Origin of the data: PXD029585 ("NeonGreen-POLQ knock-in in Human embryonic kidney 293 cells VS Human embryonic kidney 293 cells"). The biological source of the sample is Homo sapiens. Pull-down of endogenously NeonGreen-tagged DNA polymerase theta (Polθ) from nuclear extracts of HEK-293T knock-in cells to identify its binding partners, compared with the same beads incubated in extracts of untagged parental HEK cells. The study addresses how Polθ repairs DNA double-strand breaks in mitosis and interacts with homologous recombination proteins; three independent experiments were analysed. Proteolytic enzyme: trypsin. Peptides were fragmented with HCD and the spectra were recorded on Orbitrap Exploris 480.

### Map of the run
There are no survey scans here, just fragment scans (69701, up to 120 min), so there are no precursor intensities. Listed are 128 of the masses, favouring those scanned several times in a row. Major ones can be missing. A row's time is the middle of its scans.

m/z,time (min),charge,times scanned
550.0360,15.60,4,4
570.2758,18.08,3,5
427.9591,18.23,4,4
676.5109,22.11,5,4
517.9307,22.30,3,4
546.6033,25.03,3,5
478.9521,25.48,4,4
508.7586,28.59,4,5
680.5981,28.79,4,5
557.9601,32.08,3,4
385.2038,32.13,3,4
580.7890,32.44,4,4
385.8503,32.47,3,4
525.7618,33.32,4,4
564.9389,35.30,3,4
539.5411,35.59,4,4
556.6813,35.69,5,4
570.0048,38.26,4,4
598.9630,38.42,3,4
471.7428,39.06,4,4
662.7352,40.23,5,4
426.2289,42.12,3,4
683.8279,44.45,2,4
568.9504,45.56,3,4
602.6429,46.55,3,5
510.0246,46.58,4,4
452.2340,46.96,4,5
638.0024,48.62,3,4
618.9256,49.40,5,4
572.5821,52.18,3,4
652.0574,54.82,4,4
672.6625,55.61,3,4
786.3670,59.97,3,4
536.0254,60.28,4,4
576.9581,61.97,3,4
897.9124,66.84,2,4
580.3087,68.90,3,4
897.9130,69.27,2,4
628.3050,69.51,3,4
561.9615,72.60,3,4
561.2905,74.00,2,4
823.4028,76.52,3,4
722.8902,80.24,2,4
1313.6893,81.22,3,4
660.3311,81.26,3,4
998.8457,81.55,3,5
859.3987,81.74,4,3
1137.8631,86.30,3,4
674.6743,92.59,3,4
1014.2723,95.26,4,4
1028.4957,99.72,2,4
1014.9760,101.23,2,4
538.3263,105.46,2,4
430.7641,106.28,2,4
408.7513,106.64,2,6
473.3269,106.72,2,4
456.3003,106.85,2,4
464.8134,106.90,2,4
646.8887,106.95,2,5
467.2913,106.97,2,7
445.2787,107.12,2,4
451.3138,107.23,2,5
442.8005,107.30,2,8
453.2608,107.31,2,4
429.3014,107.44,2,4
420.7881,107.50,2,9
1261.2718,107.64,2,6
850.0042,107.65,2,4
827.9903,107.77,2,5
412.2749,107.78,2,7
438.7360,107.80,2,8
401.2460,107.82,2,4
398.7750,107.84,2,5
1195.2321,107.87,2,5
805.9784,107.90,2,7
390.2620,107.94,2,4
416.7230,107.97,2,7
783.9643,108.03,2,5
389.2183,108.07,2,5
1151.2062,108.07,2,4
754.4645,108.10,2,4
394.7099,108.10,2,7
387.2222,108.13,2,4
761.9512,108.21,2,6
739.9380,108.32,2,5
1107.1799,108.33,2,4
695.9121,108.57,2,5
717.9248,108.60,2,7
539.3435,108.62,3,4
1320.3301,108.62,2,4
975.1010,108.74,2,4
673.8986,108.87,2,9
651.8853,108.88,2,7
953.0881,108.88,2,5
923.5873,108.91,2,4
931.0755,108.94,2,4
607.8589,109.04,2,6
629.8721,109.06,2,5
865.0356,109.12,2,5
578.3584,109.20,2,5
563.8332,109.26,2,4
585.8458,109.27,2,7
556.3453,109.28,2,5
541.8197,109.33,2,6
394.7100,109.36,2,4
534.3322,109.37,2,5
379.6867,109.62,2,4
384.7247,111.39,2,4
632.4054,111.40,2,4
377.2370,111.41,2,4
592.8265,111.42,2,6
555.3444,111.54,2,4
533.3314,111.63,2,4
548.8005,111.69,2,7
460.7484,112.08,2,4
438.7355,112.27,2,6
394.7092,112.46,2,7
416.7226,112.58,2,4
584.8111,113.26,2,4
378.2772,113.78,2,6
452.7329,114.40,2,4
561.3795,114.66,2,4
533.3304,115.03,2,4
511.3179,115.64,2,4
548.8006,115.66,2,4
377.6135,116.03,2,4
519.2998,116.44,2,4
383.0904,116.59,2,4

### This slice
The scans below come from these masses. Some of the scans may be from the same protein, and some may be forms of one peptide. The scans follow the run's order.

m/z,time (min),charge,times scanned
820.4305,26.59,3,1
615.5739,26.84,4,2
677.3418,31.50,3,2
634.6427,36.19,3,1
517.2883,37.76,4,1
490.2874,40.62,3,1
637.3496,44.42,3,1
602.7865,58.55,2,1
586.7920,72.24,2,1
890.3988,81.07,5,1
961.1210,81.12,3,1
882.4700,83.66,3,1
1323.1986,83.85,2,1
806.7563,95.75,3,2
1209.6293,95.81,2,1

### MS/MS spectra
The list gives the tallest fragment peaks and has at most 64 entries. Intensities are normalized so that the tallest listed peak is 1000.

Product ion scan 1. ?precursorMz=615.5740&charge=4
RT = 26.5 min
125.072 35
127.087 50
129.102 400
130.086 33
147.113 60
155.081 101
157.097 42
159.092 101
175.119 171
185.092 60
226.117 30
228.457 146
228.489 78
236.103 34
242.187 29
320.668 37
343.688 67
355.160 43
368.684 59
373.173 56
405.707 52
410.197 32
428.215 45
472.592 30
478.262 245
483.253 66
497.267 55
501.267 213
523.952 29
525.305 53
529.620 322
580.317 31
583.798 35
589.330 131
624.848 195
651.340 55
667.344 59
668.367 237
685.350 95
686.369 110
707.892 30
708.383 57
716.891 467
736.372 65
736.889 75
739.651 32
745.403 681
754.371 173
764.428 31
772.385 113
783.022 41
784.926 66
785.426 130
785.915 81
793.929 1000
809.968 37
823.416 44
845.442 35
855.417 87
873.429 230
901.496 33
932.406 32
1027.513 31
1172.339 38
Annotated peaks: 175.119 y_1+ +R; 130.086 y_3+++ +GR; 686.369 y_6+ +PSN; 343.688 y_6++; 525.305 y_9++ +IIH; 589.330 y_10++ +Q; 624.848 y_11++ +A; 668.367 y_12++ +S; 716.891 y_13++ +P; 478.262 y_13+++; 745.403 y_14++ +G; 497.267 y_14+++; 793.929 y_15++ +P; 529.620 y_15+++; 157.097 b_3++ +KPS; 501.267 b_5+ +ST; 685.350 b_7+ +PS; 772.385 b_8+ +S; 873.429 b_9+ +T; 1027.513 b_11+ +PG; 707.892 y_13-H2O++; 708.383 y_13-NH3++; 736.889 y_14-NH3++; 784.926 y_15-H2O++; 483.253 b_5-H2O+; 667.344 b_7-H2O+; 754.371 b_8-H2O+; 855.417 b_9-H2O+; 428.215 b_9-H2O++; 845.442 a_9+; 127.087 internal-PG-CO; 155.081 internal-PG; 185.092 internal-PS; 373.173 internal-PSST
Hits:
1) KPSSTPSSTPGPSAQIIHPSNGRR - high, 99%
Protein: Lysine-specific demethylase 4D (KDM4D, Q6B0I6)

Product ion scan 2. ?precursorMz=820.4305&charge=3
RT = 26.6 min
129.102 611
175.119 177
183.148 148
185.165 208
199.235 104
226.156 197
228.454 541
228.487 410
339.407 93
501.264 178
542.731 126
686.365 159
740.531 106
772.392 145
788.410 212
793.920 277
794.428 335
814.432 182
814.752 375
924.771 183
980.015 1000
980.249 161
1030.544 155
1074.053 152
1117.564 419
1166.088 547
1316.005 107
The same neutral mass as scan 1, at another charge and at about the same time. Recurring here: scan 1's b_5+, b_8+, y_1+, y_6+ and y_15++.
Annotated peaks: 175.119 y_1+ +R; 686.365 y_6+; 793.920 y_15++; 980.015 y_19++; 1030.544 y_20++ +T; 1074.053 y_21++ +S; 1117.564 y_22++ +S; 1166.088 y_23++ +P; 226.156 b_2+ +KP; 501.264 b_5+ +SST; 772.392 b_8+ +PSS; 814.432 precursor-H2O+++; 814.752 precursor-NH3+++; 794.428 y_15++ 13C
Hits:
1) KPSSTPSSTPGPSAQIIHPSNGRR - fairly high, 90%
Protein: Lysine-specific demethylase 4D (KDM4D, Q6B0I6)

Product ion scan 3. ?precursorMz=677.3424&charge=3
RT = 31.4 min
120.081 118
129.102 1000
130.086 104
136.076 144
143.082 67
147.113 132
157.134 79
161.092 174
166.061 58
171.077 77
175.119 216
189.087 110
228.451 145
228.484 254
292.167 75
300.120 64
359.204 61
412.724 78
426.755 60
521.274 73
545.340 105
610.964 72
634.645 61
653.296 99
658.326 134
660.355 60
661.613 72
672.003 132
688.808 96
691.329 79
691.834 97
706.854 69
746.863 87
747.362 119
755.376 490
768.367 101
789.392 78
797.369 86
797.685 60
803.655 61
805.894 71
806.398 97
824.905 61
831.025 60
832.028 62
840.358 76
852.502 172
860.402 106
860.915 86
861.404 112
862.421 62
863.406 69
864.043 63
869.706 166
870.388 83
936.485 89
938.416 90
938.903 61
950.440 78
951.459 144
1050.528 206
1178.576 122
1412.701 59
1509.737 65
Annotated peaks: 147.113 y_1+ +K; 545.340 y_4+ +LER; 660.355 y_5+ +D; 936.485 y_7+ +FE; 1050.528 y_8+ +N; 1178.576 y_9+ +Q; 658.326 y_10++ +H; 1412.701 y_11+ +P; 706.854 y_11++; 1509.737 y_12+ +P; 755.376 y_12++; 805.894 y_13++ +T; 951.459 y_15++ +YQ; 634.645 y_15+++; 292.167 b_2+ +KY; 521.274 b_4+ +QT; 129.102 y_1-H2O+; 130.086 y_1-NH3+; 746.863 y_12-NH3++; 860.915 y_14-H2O++; 861.404 y_14-NH3++; 120.081 immonium F; 136.076 immonium Y; 747.362 y_12-NH3++ 13C; 806.398 y_13++ 13C
Hits:
1) KYQTPPHQNFEDLERK - high, 99%
Protein: Lysine-specific demethylase 4D (KDM4D, Q6B0I6)

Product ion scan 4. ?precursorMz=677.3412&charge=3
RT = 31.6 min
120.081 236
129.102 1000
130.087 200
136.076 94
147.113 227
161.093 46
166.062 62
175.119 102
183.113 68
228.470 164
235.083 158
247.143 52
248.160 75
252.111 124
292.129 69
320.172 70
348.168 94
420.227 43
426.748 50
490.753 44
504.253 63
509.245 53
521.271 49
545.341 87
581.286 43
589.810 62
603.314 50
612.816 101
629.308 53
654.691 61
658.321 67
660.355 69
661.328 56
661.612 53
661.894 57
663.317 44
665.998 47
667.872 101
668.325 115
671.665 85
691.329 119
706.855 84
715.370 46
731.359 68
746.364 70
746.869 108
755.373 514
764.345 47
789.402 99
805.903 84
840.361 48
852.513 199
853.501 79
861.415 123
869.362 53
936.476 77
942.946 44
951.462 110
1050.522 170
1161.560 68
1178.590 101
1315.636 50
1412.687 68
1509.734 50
The same precursor as scan 3 and at about the same time. The peaks in common include that scan's y_9+, y_10++, y_11+, y_11++, y_12+, y_12++, y_13++ and y_15++.
Annotated peaks: 147.113 y_1+ +K; 545.341 y_4+ +LER; 660.355 y_5+ +D; 789.402 y_6+ +E; 936.476 y_7+ +F; 1050.522 y_8+ +N; 1178.590 y_9+ +Q; 1315.636 y_10+ +H; 658.321 y_10++; 1412.687 y_11+ +P; 706.855 y_11++; 1509.734 y_12+ +P; 755.373 y_12++; 805.903 y_13++ +T; 951.462 y_15++ +YQ; 420.227 b_3+ +KYQ; 521.271 b_4+ +T; 715.370 b_6+ +PP; 490.753 b_8++ +HQ; 129.102 y_1-H2O+; 130.087 y_1-NH3+; 1161.560 y_9-NH3+; 581.286 y_9-NH3++; 746.364 y_12-H2O++; 746.869 y_12-NH3++; 861.415 y_14-NH3++; 942.946 y_15-NH3++; 504.253 b_4-NH3+; 671.665 precursor-NH3+++; 292.129 internal-YQ; 120.081 immonium F; 136.076 immonium Y
Hits:
1) KYQTPPHQNFEDLERK - high, 99%
Protein: Lysine-specific demethylase 4D (KDM4D, Q6B0I6)

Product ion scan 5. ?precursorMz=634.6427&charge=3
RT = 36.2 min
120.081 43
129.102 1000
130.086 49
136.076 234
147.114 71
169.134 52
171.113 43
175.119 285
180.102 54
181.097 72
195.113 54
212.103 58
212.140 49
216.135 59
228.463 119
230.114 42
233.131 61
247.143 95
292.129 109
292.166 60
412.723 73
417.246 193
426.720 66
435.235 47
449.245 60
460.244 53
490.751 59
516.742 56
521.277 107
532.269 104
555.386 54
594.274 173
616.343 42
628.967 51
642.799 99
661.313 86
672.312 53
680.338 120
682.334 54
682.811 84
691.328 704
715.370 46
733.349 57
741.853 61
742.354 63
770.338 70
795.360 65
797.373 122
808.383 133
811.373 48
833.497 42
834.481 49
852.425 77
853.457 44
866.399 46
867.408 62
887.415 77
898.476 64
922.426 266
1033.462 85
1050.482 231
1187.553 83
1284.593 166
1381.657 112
Relative to scan 4, this peptide measures about 128.10 Da lighter. Shared peaks include scan 4's b_4+, b_6+ and b_8++. Moved by the same mass: scan 4's y_4+ to 417.246 (y_3+ here), y_5+ to 532.269 (y_4+ here), y_6+ to 661.313 (y_5+ here), y_7+ to 808.383 (y_6+ here), y_8+ to 922.426 (y_7+ here).
Annotated peaks: 175.119 y_1+ +R; 417.246 y_3+ +LE; 532.269 y_4+ +D; 661.313 y_5+ +E; 808.383 y_6+ +F; 922.426 y_7+ +N; 1050.482 y_8+ +Q; 1187.553 y_9+ +H; 594.274 y_9++; 1284.593 y_10+ +P; 642.799 y_10++; 1381.657 y_11+ +P; 691.328 y_11++; 741.853 y_12++ +T; 887.415 y_14++ +YQ; 292.166 b_2+ +KY; 521.277 b_4+ +QT; 715.370 b_6+ +PP; 852.425 b_7+ +H; 426.720 b_7++; 490.751 b_8++ +Q; 1033.462 y_8-NH3+; 516.742 y_8-H2O++; 682.811 y_11-NH3++; 733.349 y_12-NH3++; 797.373 y_13-NH3++; 628.967 precursor-NH3+++; 195.113 internal-PP; 212.103 internal-QT-H2O; 230.114 internal-QT; 292.129 internal-YQ; 120.081 immonium F; 136.076 immonium Y; 742.354 y_12++ 13C
Hits:
1) KYQTPPHQNFEDLER - high, 99%
Protein: Lysine-specific demethylase 4D (KDM4D, Q6B0I6)

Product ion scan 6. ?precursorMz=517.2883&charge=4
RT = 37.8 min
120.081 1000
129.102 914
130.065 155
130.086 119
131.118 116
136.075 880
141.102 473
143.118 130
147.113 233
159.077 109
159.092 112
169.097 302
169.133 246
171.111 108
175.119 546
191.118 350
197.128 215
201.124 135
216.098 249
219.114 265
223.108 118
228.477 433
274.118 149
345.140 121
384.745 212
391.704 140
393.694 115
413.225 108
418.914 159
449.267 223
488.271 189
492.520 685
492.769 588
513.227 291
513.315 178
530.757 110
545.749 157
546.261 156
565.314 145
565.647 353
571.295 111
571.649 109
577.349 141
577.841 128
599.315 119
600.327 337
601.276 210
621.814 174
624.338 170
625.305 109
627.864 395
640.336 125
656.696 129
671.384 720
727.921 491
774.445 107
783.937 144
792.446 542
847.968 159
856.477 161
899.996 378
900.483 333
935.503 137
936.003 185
Annotated peaks: 175.119 y_1+ +R; 384.745 y_6++; 449.267 y_7++ +E; 513.315 y_8++ +K; 577.349 y_9++ +Q; 627.864 y_10++ +T; 418.914 y_10+++; 671.384 y_11++ +S; 727.921 y_12++ +L; 792.446 y_13++ +E; 856.477 y_14++ +Q; 899.996 y_15++ +S; 600.327 y_15+++; 935.503 y_16++ +A; 492.520 y_17++++ +P; 197.128 b_2+ +VP; 783.937 y_13-NH3++; 847.968 y_14-NH3++; 169.133 a_2+; 345.140 internal-SQE; 513.227 internal-PASQE; 492.769 y_17++++ 13C; 936.003 y_16++ 13C
Hits:
1) VPASQELSTQKEVQLPRR - high, 99%
Protein: Lysine-specific demethylase 4D (KDM4D, Q6B0I6)

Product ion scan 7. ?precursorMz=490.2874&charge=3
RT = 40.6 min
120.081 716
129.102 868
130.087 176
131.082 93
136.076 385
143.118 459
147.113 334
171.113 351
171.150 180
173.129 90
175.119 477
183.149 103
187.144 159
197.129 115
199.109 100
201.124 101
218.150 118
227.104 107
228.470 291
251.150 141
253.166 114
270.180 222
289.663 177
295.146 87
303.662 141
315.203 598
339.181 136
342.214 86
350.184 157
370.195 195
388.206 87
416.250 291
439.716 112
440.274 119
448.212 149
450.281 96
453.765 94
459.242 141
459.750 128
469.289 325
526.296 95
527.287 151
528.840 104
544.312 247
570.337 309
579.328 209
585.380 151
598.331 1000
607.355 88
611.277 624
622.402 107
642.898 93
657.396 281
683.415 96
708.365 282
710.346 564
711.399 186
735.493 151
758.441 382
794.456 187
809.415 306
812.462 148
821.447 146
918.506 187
Annotated peaks: 147.113 y_1+ +K; 218.150 y_2+ +A; 315.203 y_3+ +P; 416.250 y_4+ +T; 544.312 y_5+ +Q; 657.396 y_6+ +L; 758.441 y_7+ +T; 469.289 b_4+; 598.331 b_5+ +E; 812.462 b_7+ +LT; 129.102 y_1-H2O+; 130.087 y_1-NH3+; 201.124 y_2-NH3+; 526.296 y_5-H2O+; 527.287 y_5-NH3+; 253.166 b_2-NH3+; 794.456 b_7-H2O+; 570.337 a_5+
Hits:
1) LRAQELTLQTPAK - high, 99%
Protein: Lysine-specific demethylase 4D (KDM4D, Q6B0I6)

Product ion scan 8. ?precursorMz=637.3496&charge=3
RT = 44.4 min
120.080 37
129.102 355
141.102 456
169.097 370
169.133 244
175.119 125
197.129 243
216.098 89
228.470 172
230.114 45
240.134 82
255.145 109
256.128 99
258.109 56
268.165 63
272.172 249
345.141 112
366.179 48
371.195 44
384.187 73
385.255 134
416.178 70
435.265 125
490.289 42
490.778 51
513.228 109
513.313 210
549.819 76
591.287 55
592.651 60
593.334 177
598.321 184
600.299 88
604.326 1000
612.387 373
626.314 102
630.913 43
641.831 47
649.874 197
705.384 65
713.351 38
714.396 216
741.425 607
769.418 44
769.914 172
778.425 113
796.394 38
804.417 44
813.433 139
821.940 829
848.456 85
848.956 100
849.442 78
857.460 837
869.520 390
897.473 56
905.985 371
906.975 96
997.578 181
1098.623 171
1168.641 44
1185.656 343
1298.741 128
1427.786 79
Compared with scan 6, the neutral mass is about 156.10 Da lighter. Recurring here: scan 6's b_2+ and y_1+. Moved by the same mass, divided by the ion's charge: that scan's y_8++ to 435.265 (y_7++ here), y_10++ to 549.819 (y_9++ here), y_11++ to 593.334 (y_10++ here), y_12++ to 649.874 (y_11++ here), y_13++ to 714.396 (y_12++ here).
Annotated peaks: 175.119 y_1+ +R; 272.172 y_2+ +P; 385.255 y_3+ +L; 513.313 y_4+ +Q; 612.387 y_5+ +V; 741.425 y_6+ +E; 869.520 y_7+ +K; 435.265 y_7++; 997.578 y_8+ +Q; 1098.623 y_9+ +T; 549.819 y_9++; 1185.656 y_10+ +S; 593.334 y_10++; 1298.741 y_11+ +L; 649.874 y_11++; 1427.786 y_12+ +E; 714.396 y_12++; 778.425 y_13++ +Q; 821.940 y_14++ +S; 857.460 y_15++ +A; 905.985 y_16++ +P; 604.326 y_16+++; 197.129 b_2+ +VP; 268.165 b_3+ +A; 255.145 y_2-NH3+; 490.289 y_8-H2O++; 490.778 y_8-NH3++; 1168.641 y_10-NH3+; 705.384 y_12-H2O++; 769.418 y_13-H2O++; 769.914 y_13-NH3++; 813.433 y_14-NH3++; 848.456 y_15-H2O++; 897.473 y_16-NH3++; 169.133 a_2+; 141.102 internal-PA-CO; 169.097 internal-PA; 216.098 internal-SQ; 230.114 internal-TQ; 256.128 internal-PAS; 258.109 internal-QE; 345.141 internal-SQE; 371.195 internal-QEL; 384.187 internal-PASQ; 416.178 internal-ASQE; 513.228 internal-PASQE; 626.314 internal-PASQEL; 848.956 y_15-H2O++ 13C
Hits:
1) VPASQELSTQKEVQLPR - high, 99%
Protein: Lysine-specific demethylase 4D (KDM4D, Q6B0I6)

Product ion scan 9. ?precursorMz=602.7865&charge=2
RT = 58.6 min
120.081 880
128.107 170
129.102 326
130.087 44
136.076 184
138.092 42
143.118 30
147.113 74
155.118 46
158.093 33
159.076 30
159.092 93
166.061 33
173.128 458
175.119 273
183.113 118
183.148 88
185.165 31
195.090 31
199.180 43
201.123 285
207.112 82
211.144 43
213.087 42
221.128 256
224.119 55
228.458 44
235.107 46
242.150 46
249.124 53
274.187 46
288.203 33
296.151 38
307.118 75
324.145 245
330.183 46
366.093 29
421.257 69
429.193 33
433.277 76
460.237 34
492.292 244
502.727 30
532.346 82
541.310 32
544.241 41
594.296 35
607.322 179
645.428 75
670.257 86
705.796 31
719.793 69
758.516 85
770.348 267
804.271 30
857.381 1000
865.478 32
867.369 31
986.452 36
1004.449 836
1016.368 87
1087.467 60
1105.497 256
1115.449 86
Annotated peaks: 175.119 y_1+ +R; 274.187 y_2+ +V; 421.257 y_3+ +F; 492.292 y_4+ +A; 607.322 y_5+ +D; 770.348 y_6+ +M(diox); 857.381 y_7+ +S; 429.193 y_7++; 1004.449 y_8+ +F; 502.727 y_8++; 1105.497 y_9+ +T; 201.123 b_2+ +VT; 158.093 y_1-NH3+; 544.241 y_9-H2O++; 183.113 b_2-H2O+; 330.183 b_3-H2O+; 173.128 a_2+; 207.112 internal-FS-CO; 221.128 internal-TF-CO; 235.107 internal-FS; 249.124 internal-TF; 120.081 immonium F
Hits:
1) VTFSM(diox)DAFVR - fairly high, 90%
Protein: Lysine-specific demethylase 4D (KDM4D, Q6B0I6) (or a close relative)

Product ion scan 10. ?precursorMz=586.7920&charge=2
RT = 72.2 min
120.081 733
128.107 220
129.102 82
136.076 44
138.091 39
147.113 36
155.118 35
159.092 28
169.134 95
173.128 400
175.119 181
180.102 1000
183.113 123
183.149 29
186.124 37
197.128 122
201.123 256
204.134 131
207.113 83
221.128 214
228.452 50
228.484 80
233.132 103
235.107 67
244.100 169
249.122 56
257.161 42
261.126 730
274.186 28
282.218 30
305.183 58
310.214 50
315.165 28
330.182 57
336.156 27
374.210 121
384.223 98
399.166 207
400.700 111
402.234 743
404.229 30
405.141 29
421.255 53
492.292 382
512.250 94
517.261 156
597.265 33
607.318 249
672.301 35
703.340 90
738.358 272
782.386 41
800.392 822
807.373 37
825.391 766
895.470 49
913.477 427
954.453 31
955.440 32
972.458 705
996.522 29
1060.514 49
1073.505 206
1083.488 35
Relative to scan 9, this peptide measures about 31.99 Da lighter. Shared peaks include scan 9's b_2+, y_1+, y_2+, y_3+, y_4+ and y_5+. Moved by the same mass: that scan's y_6+ to 738.358, y_7+ to 825.391, y_8+ to 972.458, y_9+ to 1073.505.
Annotated peaks: 175.119 y_1+ +R; 274.186 y_2+ +V; 421.255 y_3+ +F; 492.292 y_4+ +A; 607.318 y_5+ +D; 738.358 y_6+ +M; 825.391 y_7+ +S; 972.458 y_8+ +F; 1073.505 y_9+ +T; 201.123 b_2+ +VT; 257.161 y_2-NH3+; 404.229 y_3-NH3+; 807.373 y_7-H2O+; 954.453 y_8-H2O+; 955.440 y_8-NH3+; 183.113 b_2-H2O+; 330.182 b_3-H2O+; 173.128 a_2+; 207.113 internal-FS-CO; 221.128 internal-TF-CO; 235.107 internal-FS; 249.122 internal-TF; 336.156 internal-TFS; 405.141 internal-SMDA; 120.081 immonium F
Hits:
1) VTFSMDAFVR - high, 99%
Protein: Lysine-specific demethylase 4D (KDM4D, Q6B0I6) (or a close relative)
Likely co-fragmented peptide: IM(ox)LPWDPTGK (2+), giving 147.113 y_1+; 204.134 y_2+; 261.126 b_2+; 305.183 y_3+; 374.210 b_3+; 402.234 y_4+; 517.261 y_5+; 703.340 y_6+; 800.392 y_7+; 913.477 y_8+; 1060.514 y_9+

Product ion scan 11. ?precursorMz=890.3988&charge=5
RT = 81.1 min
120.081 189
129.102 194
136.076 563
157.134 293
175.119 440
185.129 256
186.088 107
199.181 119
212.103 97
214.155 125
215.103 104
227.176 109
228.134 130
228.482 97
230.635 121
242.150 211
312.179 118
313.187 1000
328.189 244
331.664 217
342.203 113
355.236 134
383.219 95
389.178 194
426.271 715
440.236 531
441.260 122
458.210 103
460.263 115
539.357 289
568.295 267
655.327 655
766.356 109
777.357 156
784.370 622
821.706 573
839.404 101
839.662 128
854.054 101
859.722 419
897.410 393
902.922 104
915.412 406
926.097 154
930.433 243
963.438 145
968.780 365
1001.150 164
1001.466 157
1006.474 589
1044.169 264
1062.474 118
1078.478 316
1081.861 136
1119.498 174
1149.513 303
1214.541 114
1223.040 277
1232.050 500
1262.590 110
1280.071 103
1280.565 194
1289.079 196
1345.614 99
Annotated peaks: 175.119 y_1+ +R; 312.179 y_2+ +H; 383.219 y_3+ +A; 440.236 y_4+ +G; 568.295 y_5+ +Q; 655.327 y_6+ +S; 784.370 y_7+ +E; 915.412 y_8+ +M; 458.210 y_8++; 1078.478 y_9+ +Y; 1149.513 y_10+ +A; 1262.590 y_11+ +I; 926.097 y_23+++; 186.088 b_2+ +AN; 766.356 y_7-H2O+; 897.410 y_8-H2O+; 120.081 immonium F; 136.076 immonium Y
Hits:
1) ANCAQNPNCN(deam)IMIFHPTKEEFNDFDKYIAYMESQGAHR - very low, 20%
2) ANCAQNPN(deam)CNIMIFHPTKEEFNDFDKYIAYMESQGAHR - very low, 20%
3) ANCAQN(deam)PNCNIMIFHPTKEEFNDFDKYIAYMESQGAHR - very low, 20%
4) ANCAQNPNCNIMIFHPTKEEFN(deam)DFDKYIAYMESQGAHR - very low, 15%
5) something else - very low, 25%
Protein: Lysine-specific demethylase 4D (KDM4D, Q6B0I6), if the peptide is right

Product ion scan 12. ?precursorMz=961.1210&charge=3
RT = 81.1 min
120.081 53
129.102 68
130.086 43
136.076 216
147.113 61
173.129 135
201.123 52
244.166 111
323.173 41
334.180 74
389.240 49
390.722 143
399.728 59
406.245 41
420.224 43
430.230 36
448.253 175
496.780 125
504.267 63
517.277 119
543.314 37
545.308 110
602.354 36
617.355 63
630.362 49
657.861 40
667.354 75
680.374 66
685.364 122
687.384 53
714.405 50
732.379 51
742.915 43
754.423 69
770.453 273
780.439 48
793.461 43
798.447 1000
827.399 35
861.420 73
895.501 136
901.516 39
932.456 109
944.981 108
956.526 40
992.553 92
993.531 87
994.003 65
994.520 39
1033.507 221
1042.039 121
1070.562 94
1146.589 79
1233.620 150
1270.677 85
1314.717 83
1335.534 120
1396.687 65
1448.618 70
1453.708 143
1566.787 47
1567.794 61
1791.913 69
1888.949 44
Annotated peaks: 147.113 y_1+ +K; 244.166 y_2+ +P; 430.230 y_4+ +GE; 543.314 y_5+ +L; 680.374 y_6+ +H; 793.461 y_7+ +L; 956.526 y_8+ +Y; 1070.562 y_9+ +N; 1270.677 y_11+ +SI; 1335.534 b_11+; 1448.618 b_12+ +L; 129.102 y_1-H2O+; 130.086 y_1-NH3+; 120.081 immonium F; 136.076 immonium Y
Hits:
1) TTFAWHTEDMDLYSINYLHLGEPK - fairly high, 90%
Protein: Lysine-specific demethylase 4D (KDM4D, Q6B0I6)

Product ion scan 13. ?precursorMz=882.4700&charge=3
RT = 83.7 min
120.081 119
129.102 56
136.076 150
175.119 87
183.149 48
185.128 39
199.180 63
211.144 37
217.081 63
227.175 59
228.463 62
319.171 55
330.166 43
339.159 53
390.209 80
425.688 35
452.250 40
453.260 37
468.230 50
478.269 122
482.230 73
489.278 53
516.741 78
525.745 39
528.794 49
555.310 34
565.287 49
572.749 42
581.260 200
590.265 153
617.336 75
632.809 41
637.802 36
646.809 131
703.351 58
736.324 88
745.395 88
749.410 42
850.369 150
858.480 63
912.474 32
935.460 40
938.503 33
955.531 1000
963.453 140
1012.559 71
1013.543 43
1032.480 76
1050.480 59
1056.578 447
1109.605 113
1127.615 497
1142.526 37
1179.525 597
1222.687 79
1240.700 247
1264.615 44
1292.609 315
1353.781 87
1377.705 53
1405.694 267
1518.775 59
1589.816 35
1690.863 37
Annotated peaks: 175.119 y_1+ +R; 319.171 y_3+ +SG; 390.209 y_4+ +A; 489.278 y_5+ +V; 617.336 y_6+ +Q; 745.395 y_7+ +Q; 858.480 y_8+ +L; 955.531 y_9+ +P; 478.269 y_9++; 1056.578 y_10+ +T; 528.794 y_10++; 1127.615 y_11+ +A; 1240.700 y_12+ +I; 1353.781 y_13+ +L; 736.324 b_6+; 850.369 b_7+ +N; 425.688 b_7++; 963.453 b_8+ +I; 482.230 b_8++; 1050.480 b_9+ +S; 525.745 b_9++; 1179.525 b_10+ +E; 590.265 b_10++; 1292.609 b_11+ +I; 646.809 b_11++; 1405.694 b_12+ +L; 703.351 b_12++; 1518.775 b_13+ +I; 1589.816 b_14+ +A; 1690.863 b_15+ +T; 938.503 y_9-NH3+; 1109.605 y_11-H2O+; 555.310 y_11-H2O++; 1222.687 y_12-H2O+; 1032.480 b_9-H2O+; 516.741 b_9-H2O++; 581.260 b_10-H2O++; 637.802 b_11-H2O++; 935.460 a_8+; 1264.615 a_11+; 1377.705 a_12+; 183.149 internal-PL-CO; 185.128 internal-IA; 199.180 internal-IL-CO; 211.144 internal-PL; 217.081 internal-SE; 227.175 internal-IL; 330.166 internal-ISE; 136.076 immonium Y
Hits:
1) ARETYDNISEILIATPLQQVASGR - high, 99%
Protein: Lysine-specific demethylase 4D (KDM4D, Q6B0I6)

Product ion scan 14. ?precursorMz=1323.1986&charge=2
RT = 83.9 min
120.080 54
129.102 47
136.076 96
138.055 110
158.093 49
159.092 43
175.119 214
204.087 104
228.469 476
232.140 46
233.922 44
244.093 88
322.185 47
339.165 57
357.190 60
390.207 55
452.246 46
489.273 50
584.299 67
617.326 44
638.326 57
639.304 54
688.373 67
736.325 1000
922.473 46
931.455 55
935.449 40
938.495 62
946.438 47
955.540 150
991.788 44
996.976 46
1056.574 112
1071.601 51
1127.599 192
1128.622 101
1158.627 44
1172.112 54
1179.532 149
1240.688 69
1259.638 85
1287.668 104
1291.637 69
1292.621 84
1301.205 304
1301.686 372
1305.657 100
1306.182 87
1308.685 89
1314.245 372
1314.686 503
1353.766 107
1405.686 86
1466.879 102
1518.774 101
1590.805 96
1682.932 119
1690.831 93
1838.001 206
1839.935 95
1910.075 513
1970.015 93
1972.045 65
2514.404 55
Same neutral mass as scan 13, in a different charge state and at about the same time. The peaks in common include that scan's y_4+, y_5+, y_6+, y_9+, y_10+, y_11+, y_12+ and y_13+.
Annotated peaks: 175.119 y_1+ +R; 232.140 y_2+ +G; 390.207 y_4+ +AS; 489.273 y_5+ +V; 617.326 y_6+ +Q; 955.540 y_9+ +PLQ; 1056.574 y_10+ +T; 1127.599 y_11+ +A; 1240.688 y_12+ +I; 1353.766 y_13+ +L; 1466.879 y_14+ +I; 1682.932 y_16+ +SE; 1910.075 y_18+ +NI; 1287.668 y_23++; 357.190 b_3+ +ARE; 736.325 b_6+ +TYD; 1179.532 b_10+; 1292.621 b_11+ +I; 1405.686 b_12+ +L; 1518.774 b_13+ +I; 158.093 y_1-NH3+; 938.495 y_9-NH3+; 946.438 b_8-NH3+; 1314.686 precursor-NH3++; 136.076 immonium Y
Hits:
1) ARETYDNISEILIATPLQQVASGR - high, 99%
Protein: Lysine-specific demethylase 4D (KDM4D, Q6B0I6)

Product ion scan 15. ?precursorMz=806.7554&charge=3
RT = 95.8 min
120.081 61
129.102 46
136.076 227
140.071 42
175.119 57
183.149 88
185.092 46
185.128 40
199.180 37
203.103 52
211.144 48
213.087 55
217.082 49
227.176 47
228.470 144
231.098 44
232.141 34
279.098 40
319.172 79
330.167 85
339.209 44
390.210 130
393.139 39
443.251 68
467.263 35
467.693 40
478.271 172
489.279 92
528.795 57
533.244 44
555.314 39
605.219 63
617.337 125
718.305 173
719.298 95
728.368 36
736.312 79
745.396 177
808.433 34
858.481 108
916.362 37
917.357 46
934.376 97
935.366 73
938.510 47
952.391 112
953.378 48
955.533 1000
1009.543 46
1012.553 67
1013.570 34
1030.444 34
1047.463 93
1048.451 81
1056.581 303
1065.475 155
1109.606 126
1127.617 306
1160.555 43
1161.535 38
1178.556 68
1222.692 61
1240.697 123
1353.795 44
Relative to scan 14, this peptide measures about 227.14 Da lighter. Shared peaks include that scan's y_4+, y_5+, y_6+, y_9+, y_10+, y_11+, y_12+ and y_13+. Shifted by that mass: scan 14's b_10+ to 952.391 (b_8+ here), b_11+ to 1065.475 (b_9+ here), b_12+ to 1178.556 (b_10+ here).
Annotated peaks: 175.119 y_1+ +R; 232.141 y_2+ +G; 319.172 y_3+ +S; 390.210 y_4+ +A; 489.279 y_5+ +V; 617.337 y_6+ +Q; 745.396 y_7+ +Q; 858.481 y_8+ +L; 955.533 y_9+ +P; 478.271 y_9++; 1056.581 y_10+ +T; 528.795 y_10++; 1127.617 y_11+ +A; 1240.697 y_12+ +I; 1353.795 y_13+ +L; 231.098 b_2+ +ET; 736.312 b_6+; 952.391 b_8+ +SE; 1065.475 b_9+ +I; 1178.556 b_10+ +L; 728.368 y_7-NH3+; 938.510 y_9-NH3+; 1109.606 y_11-H2O+; 1222.692 y_12-H2O+; 213.087 b_2-H2O+; 605.219 b_5-H2O+; 718.305 b_6-H2O+; 934.376 b_8-H2O+; 935.366 b_8-NH3+; 1047.463 b_9-H2O+; 1048.451 b_9-NH3+; 1160.555 b_10-H2O+; 1161.535 b_10-NH3+; 203.103 a_2+; 183.149 internal-PL-CO; 185.128 internal-IA; 199.180 internal-IL-CO; 211.144 internal-PL; 217.082 internal-SE; 227.176 internal-IL; 279.098 internal-YD; 330.167 internal-ISE; 393.139 internal-YDN; 443.251 internal-ISEI; 467.263 internal-PLQQ; 136.076 immonium Y
Hits:
1) ETYDNISEILIATPLQQVASGR - high, 99%
Protein: Lysine-specific demethylase 4D (KDM4D, Q6B0I6)

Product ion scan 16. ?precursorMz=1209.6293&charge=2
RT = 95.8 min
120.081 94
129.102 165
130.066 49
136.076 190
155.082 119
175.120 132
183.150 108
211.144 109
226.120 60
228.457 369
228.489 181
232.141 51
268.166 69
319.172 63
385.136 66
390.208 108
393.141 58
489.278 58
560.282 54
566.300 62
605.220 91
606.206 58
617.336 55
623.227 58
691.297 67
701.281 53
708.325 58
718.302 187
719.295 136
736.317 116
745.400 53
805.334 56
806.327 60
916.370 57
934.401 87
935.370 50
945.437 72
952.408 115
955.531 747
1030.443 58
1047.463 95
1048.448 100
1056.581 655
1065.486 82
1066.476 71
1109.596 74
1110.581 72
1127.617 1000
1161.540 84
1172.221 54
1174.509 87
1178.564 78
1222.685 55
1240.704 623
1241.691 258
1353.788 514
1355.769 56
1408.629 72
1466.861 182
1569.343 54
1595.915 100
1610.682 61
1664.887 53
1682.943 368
Same neutral mass as scan 15, in a different charge state and at about the same time. Shared peaks include that scan's y_5+, y_6+, y_7+, y_9+, y_10+, y_11+, y_12+ and y_13+.
Annotated peaks: 175.120 y_1+ +R; 232.141 y_2+ +G; 319.172 y_3+ +S; 390.208 y_4+ +A; 489.278 y_5+ +V; 617.336 y_6+ +Q; 745.400 y_7+ +Q; 955.531 y_9+ +PL; 1056.581 y_10+ +T; 1127.617 y_11+ +A; 1240.704 y_12+ +I; 1353.788 y_13+ +L; 1466.861 y_14+ +I; 1595.915 y_15+ +E; 1682.943 y_16+ +S; 623.227 b_5+; 736.317 b_6+ +I; 1065.486 b_9+ +SEI; 1178.564 b_10+ +L; 1109.596 y_11-H2O+; 1110.581 y_11-NH3+; 1222.685 y_12-H2O+; 605.220 b_5-H2O+; 606.206 b_5-NH3+; 718.302 b_6-H2O+; 719.295 b_6-NH3+; 805.334 b_7-H2O+; 806.327 b_7-NH3+; 935.370 b_8-NH3+; 1047.463 b_9-H2O+; 1048.448 b_9-NH3+; 1161.540 b_10-NH3+; 708.325 a_6+; 183.150 internal-PL-CO; 211.144 internal-PL; 393.141 internal-YDN; 136.076 immonium Y
Hits:
1) ETYDNISEILIATPLQQVASGR - high, 99%
Protein: Lysine-specific demethylase 4D (KDM4D, Q6B0I6)

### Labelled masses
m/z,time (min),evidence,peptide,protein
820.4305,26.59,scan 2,KPSSTPSSTPGPSAQIIHPSNGRR,KDM4D
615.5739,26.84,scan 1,KPSSTPSSTPGPSAQIIHPSNGRR,KDM4D
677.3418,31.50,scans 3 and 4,KYQTPPHQNFEDLERK,KDM4D
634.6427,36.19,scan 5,KYQTPPHQNFEDLER,KDM4D
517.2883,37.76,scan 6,VPASQELSTQKEVQLPRR,KDM4D
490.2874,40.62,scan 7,LRAQELTLQTPAK,KDM4D
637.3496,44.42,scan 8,VPASQELSTQKEVQLPR,KDM4D
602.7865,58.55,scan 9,VTFSM(diox)DAFVR,KDM4D (or a close relative)
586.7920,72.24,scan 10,VTFSMDAFVR,KDM4D (or a close relative)
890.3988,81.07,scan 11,ANCAQNPNCN(deam)IMIFHPTKEEFNDFDKYIAYMESQGAHR (only a guess),"KDM4D, if the peptide is right"
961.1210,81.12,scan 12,TTFAWHTEDMDLYSINYLHLGEPK,KDM4D
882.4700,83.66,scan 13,ARETYDNISEILIATPLQQVASGR,KDM4D
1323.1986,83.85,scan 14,ARETYDNISEILIATPLQQVASGR,KDM4D
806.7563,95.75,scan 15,ETYDNISEILIATPLQQVASGR,KDM4D
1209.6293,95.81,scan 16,ETYDNISEILIATPLQQVASGR,KDM4D

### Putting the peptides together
- Scans 1, 2, 3, 4, 5, 6, 7, 8, 9, 10, 12, 13, 14, 15 and 16: 10 peptides of Lysine-specific demethylase 4D (KDM4D, Q6B0I6). These scans cover residues 59-82, 109-124, 187-210, 317-326, 352-369, 428-451 and 460-472 of its 523 residues. 1 of the peptides could also come from a close relative. Scan 11 may belong here too.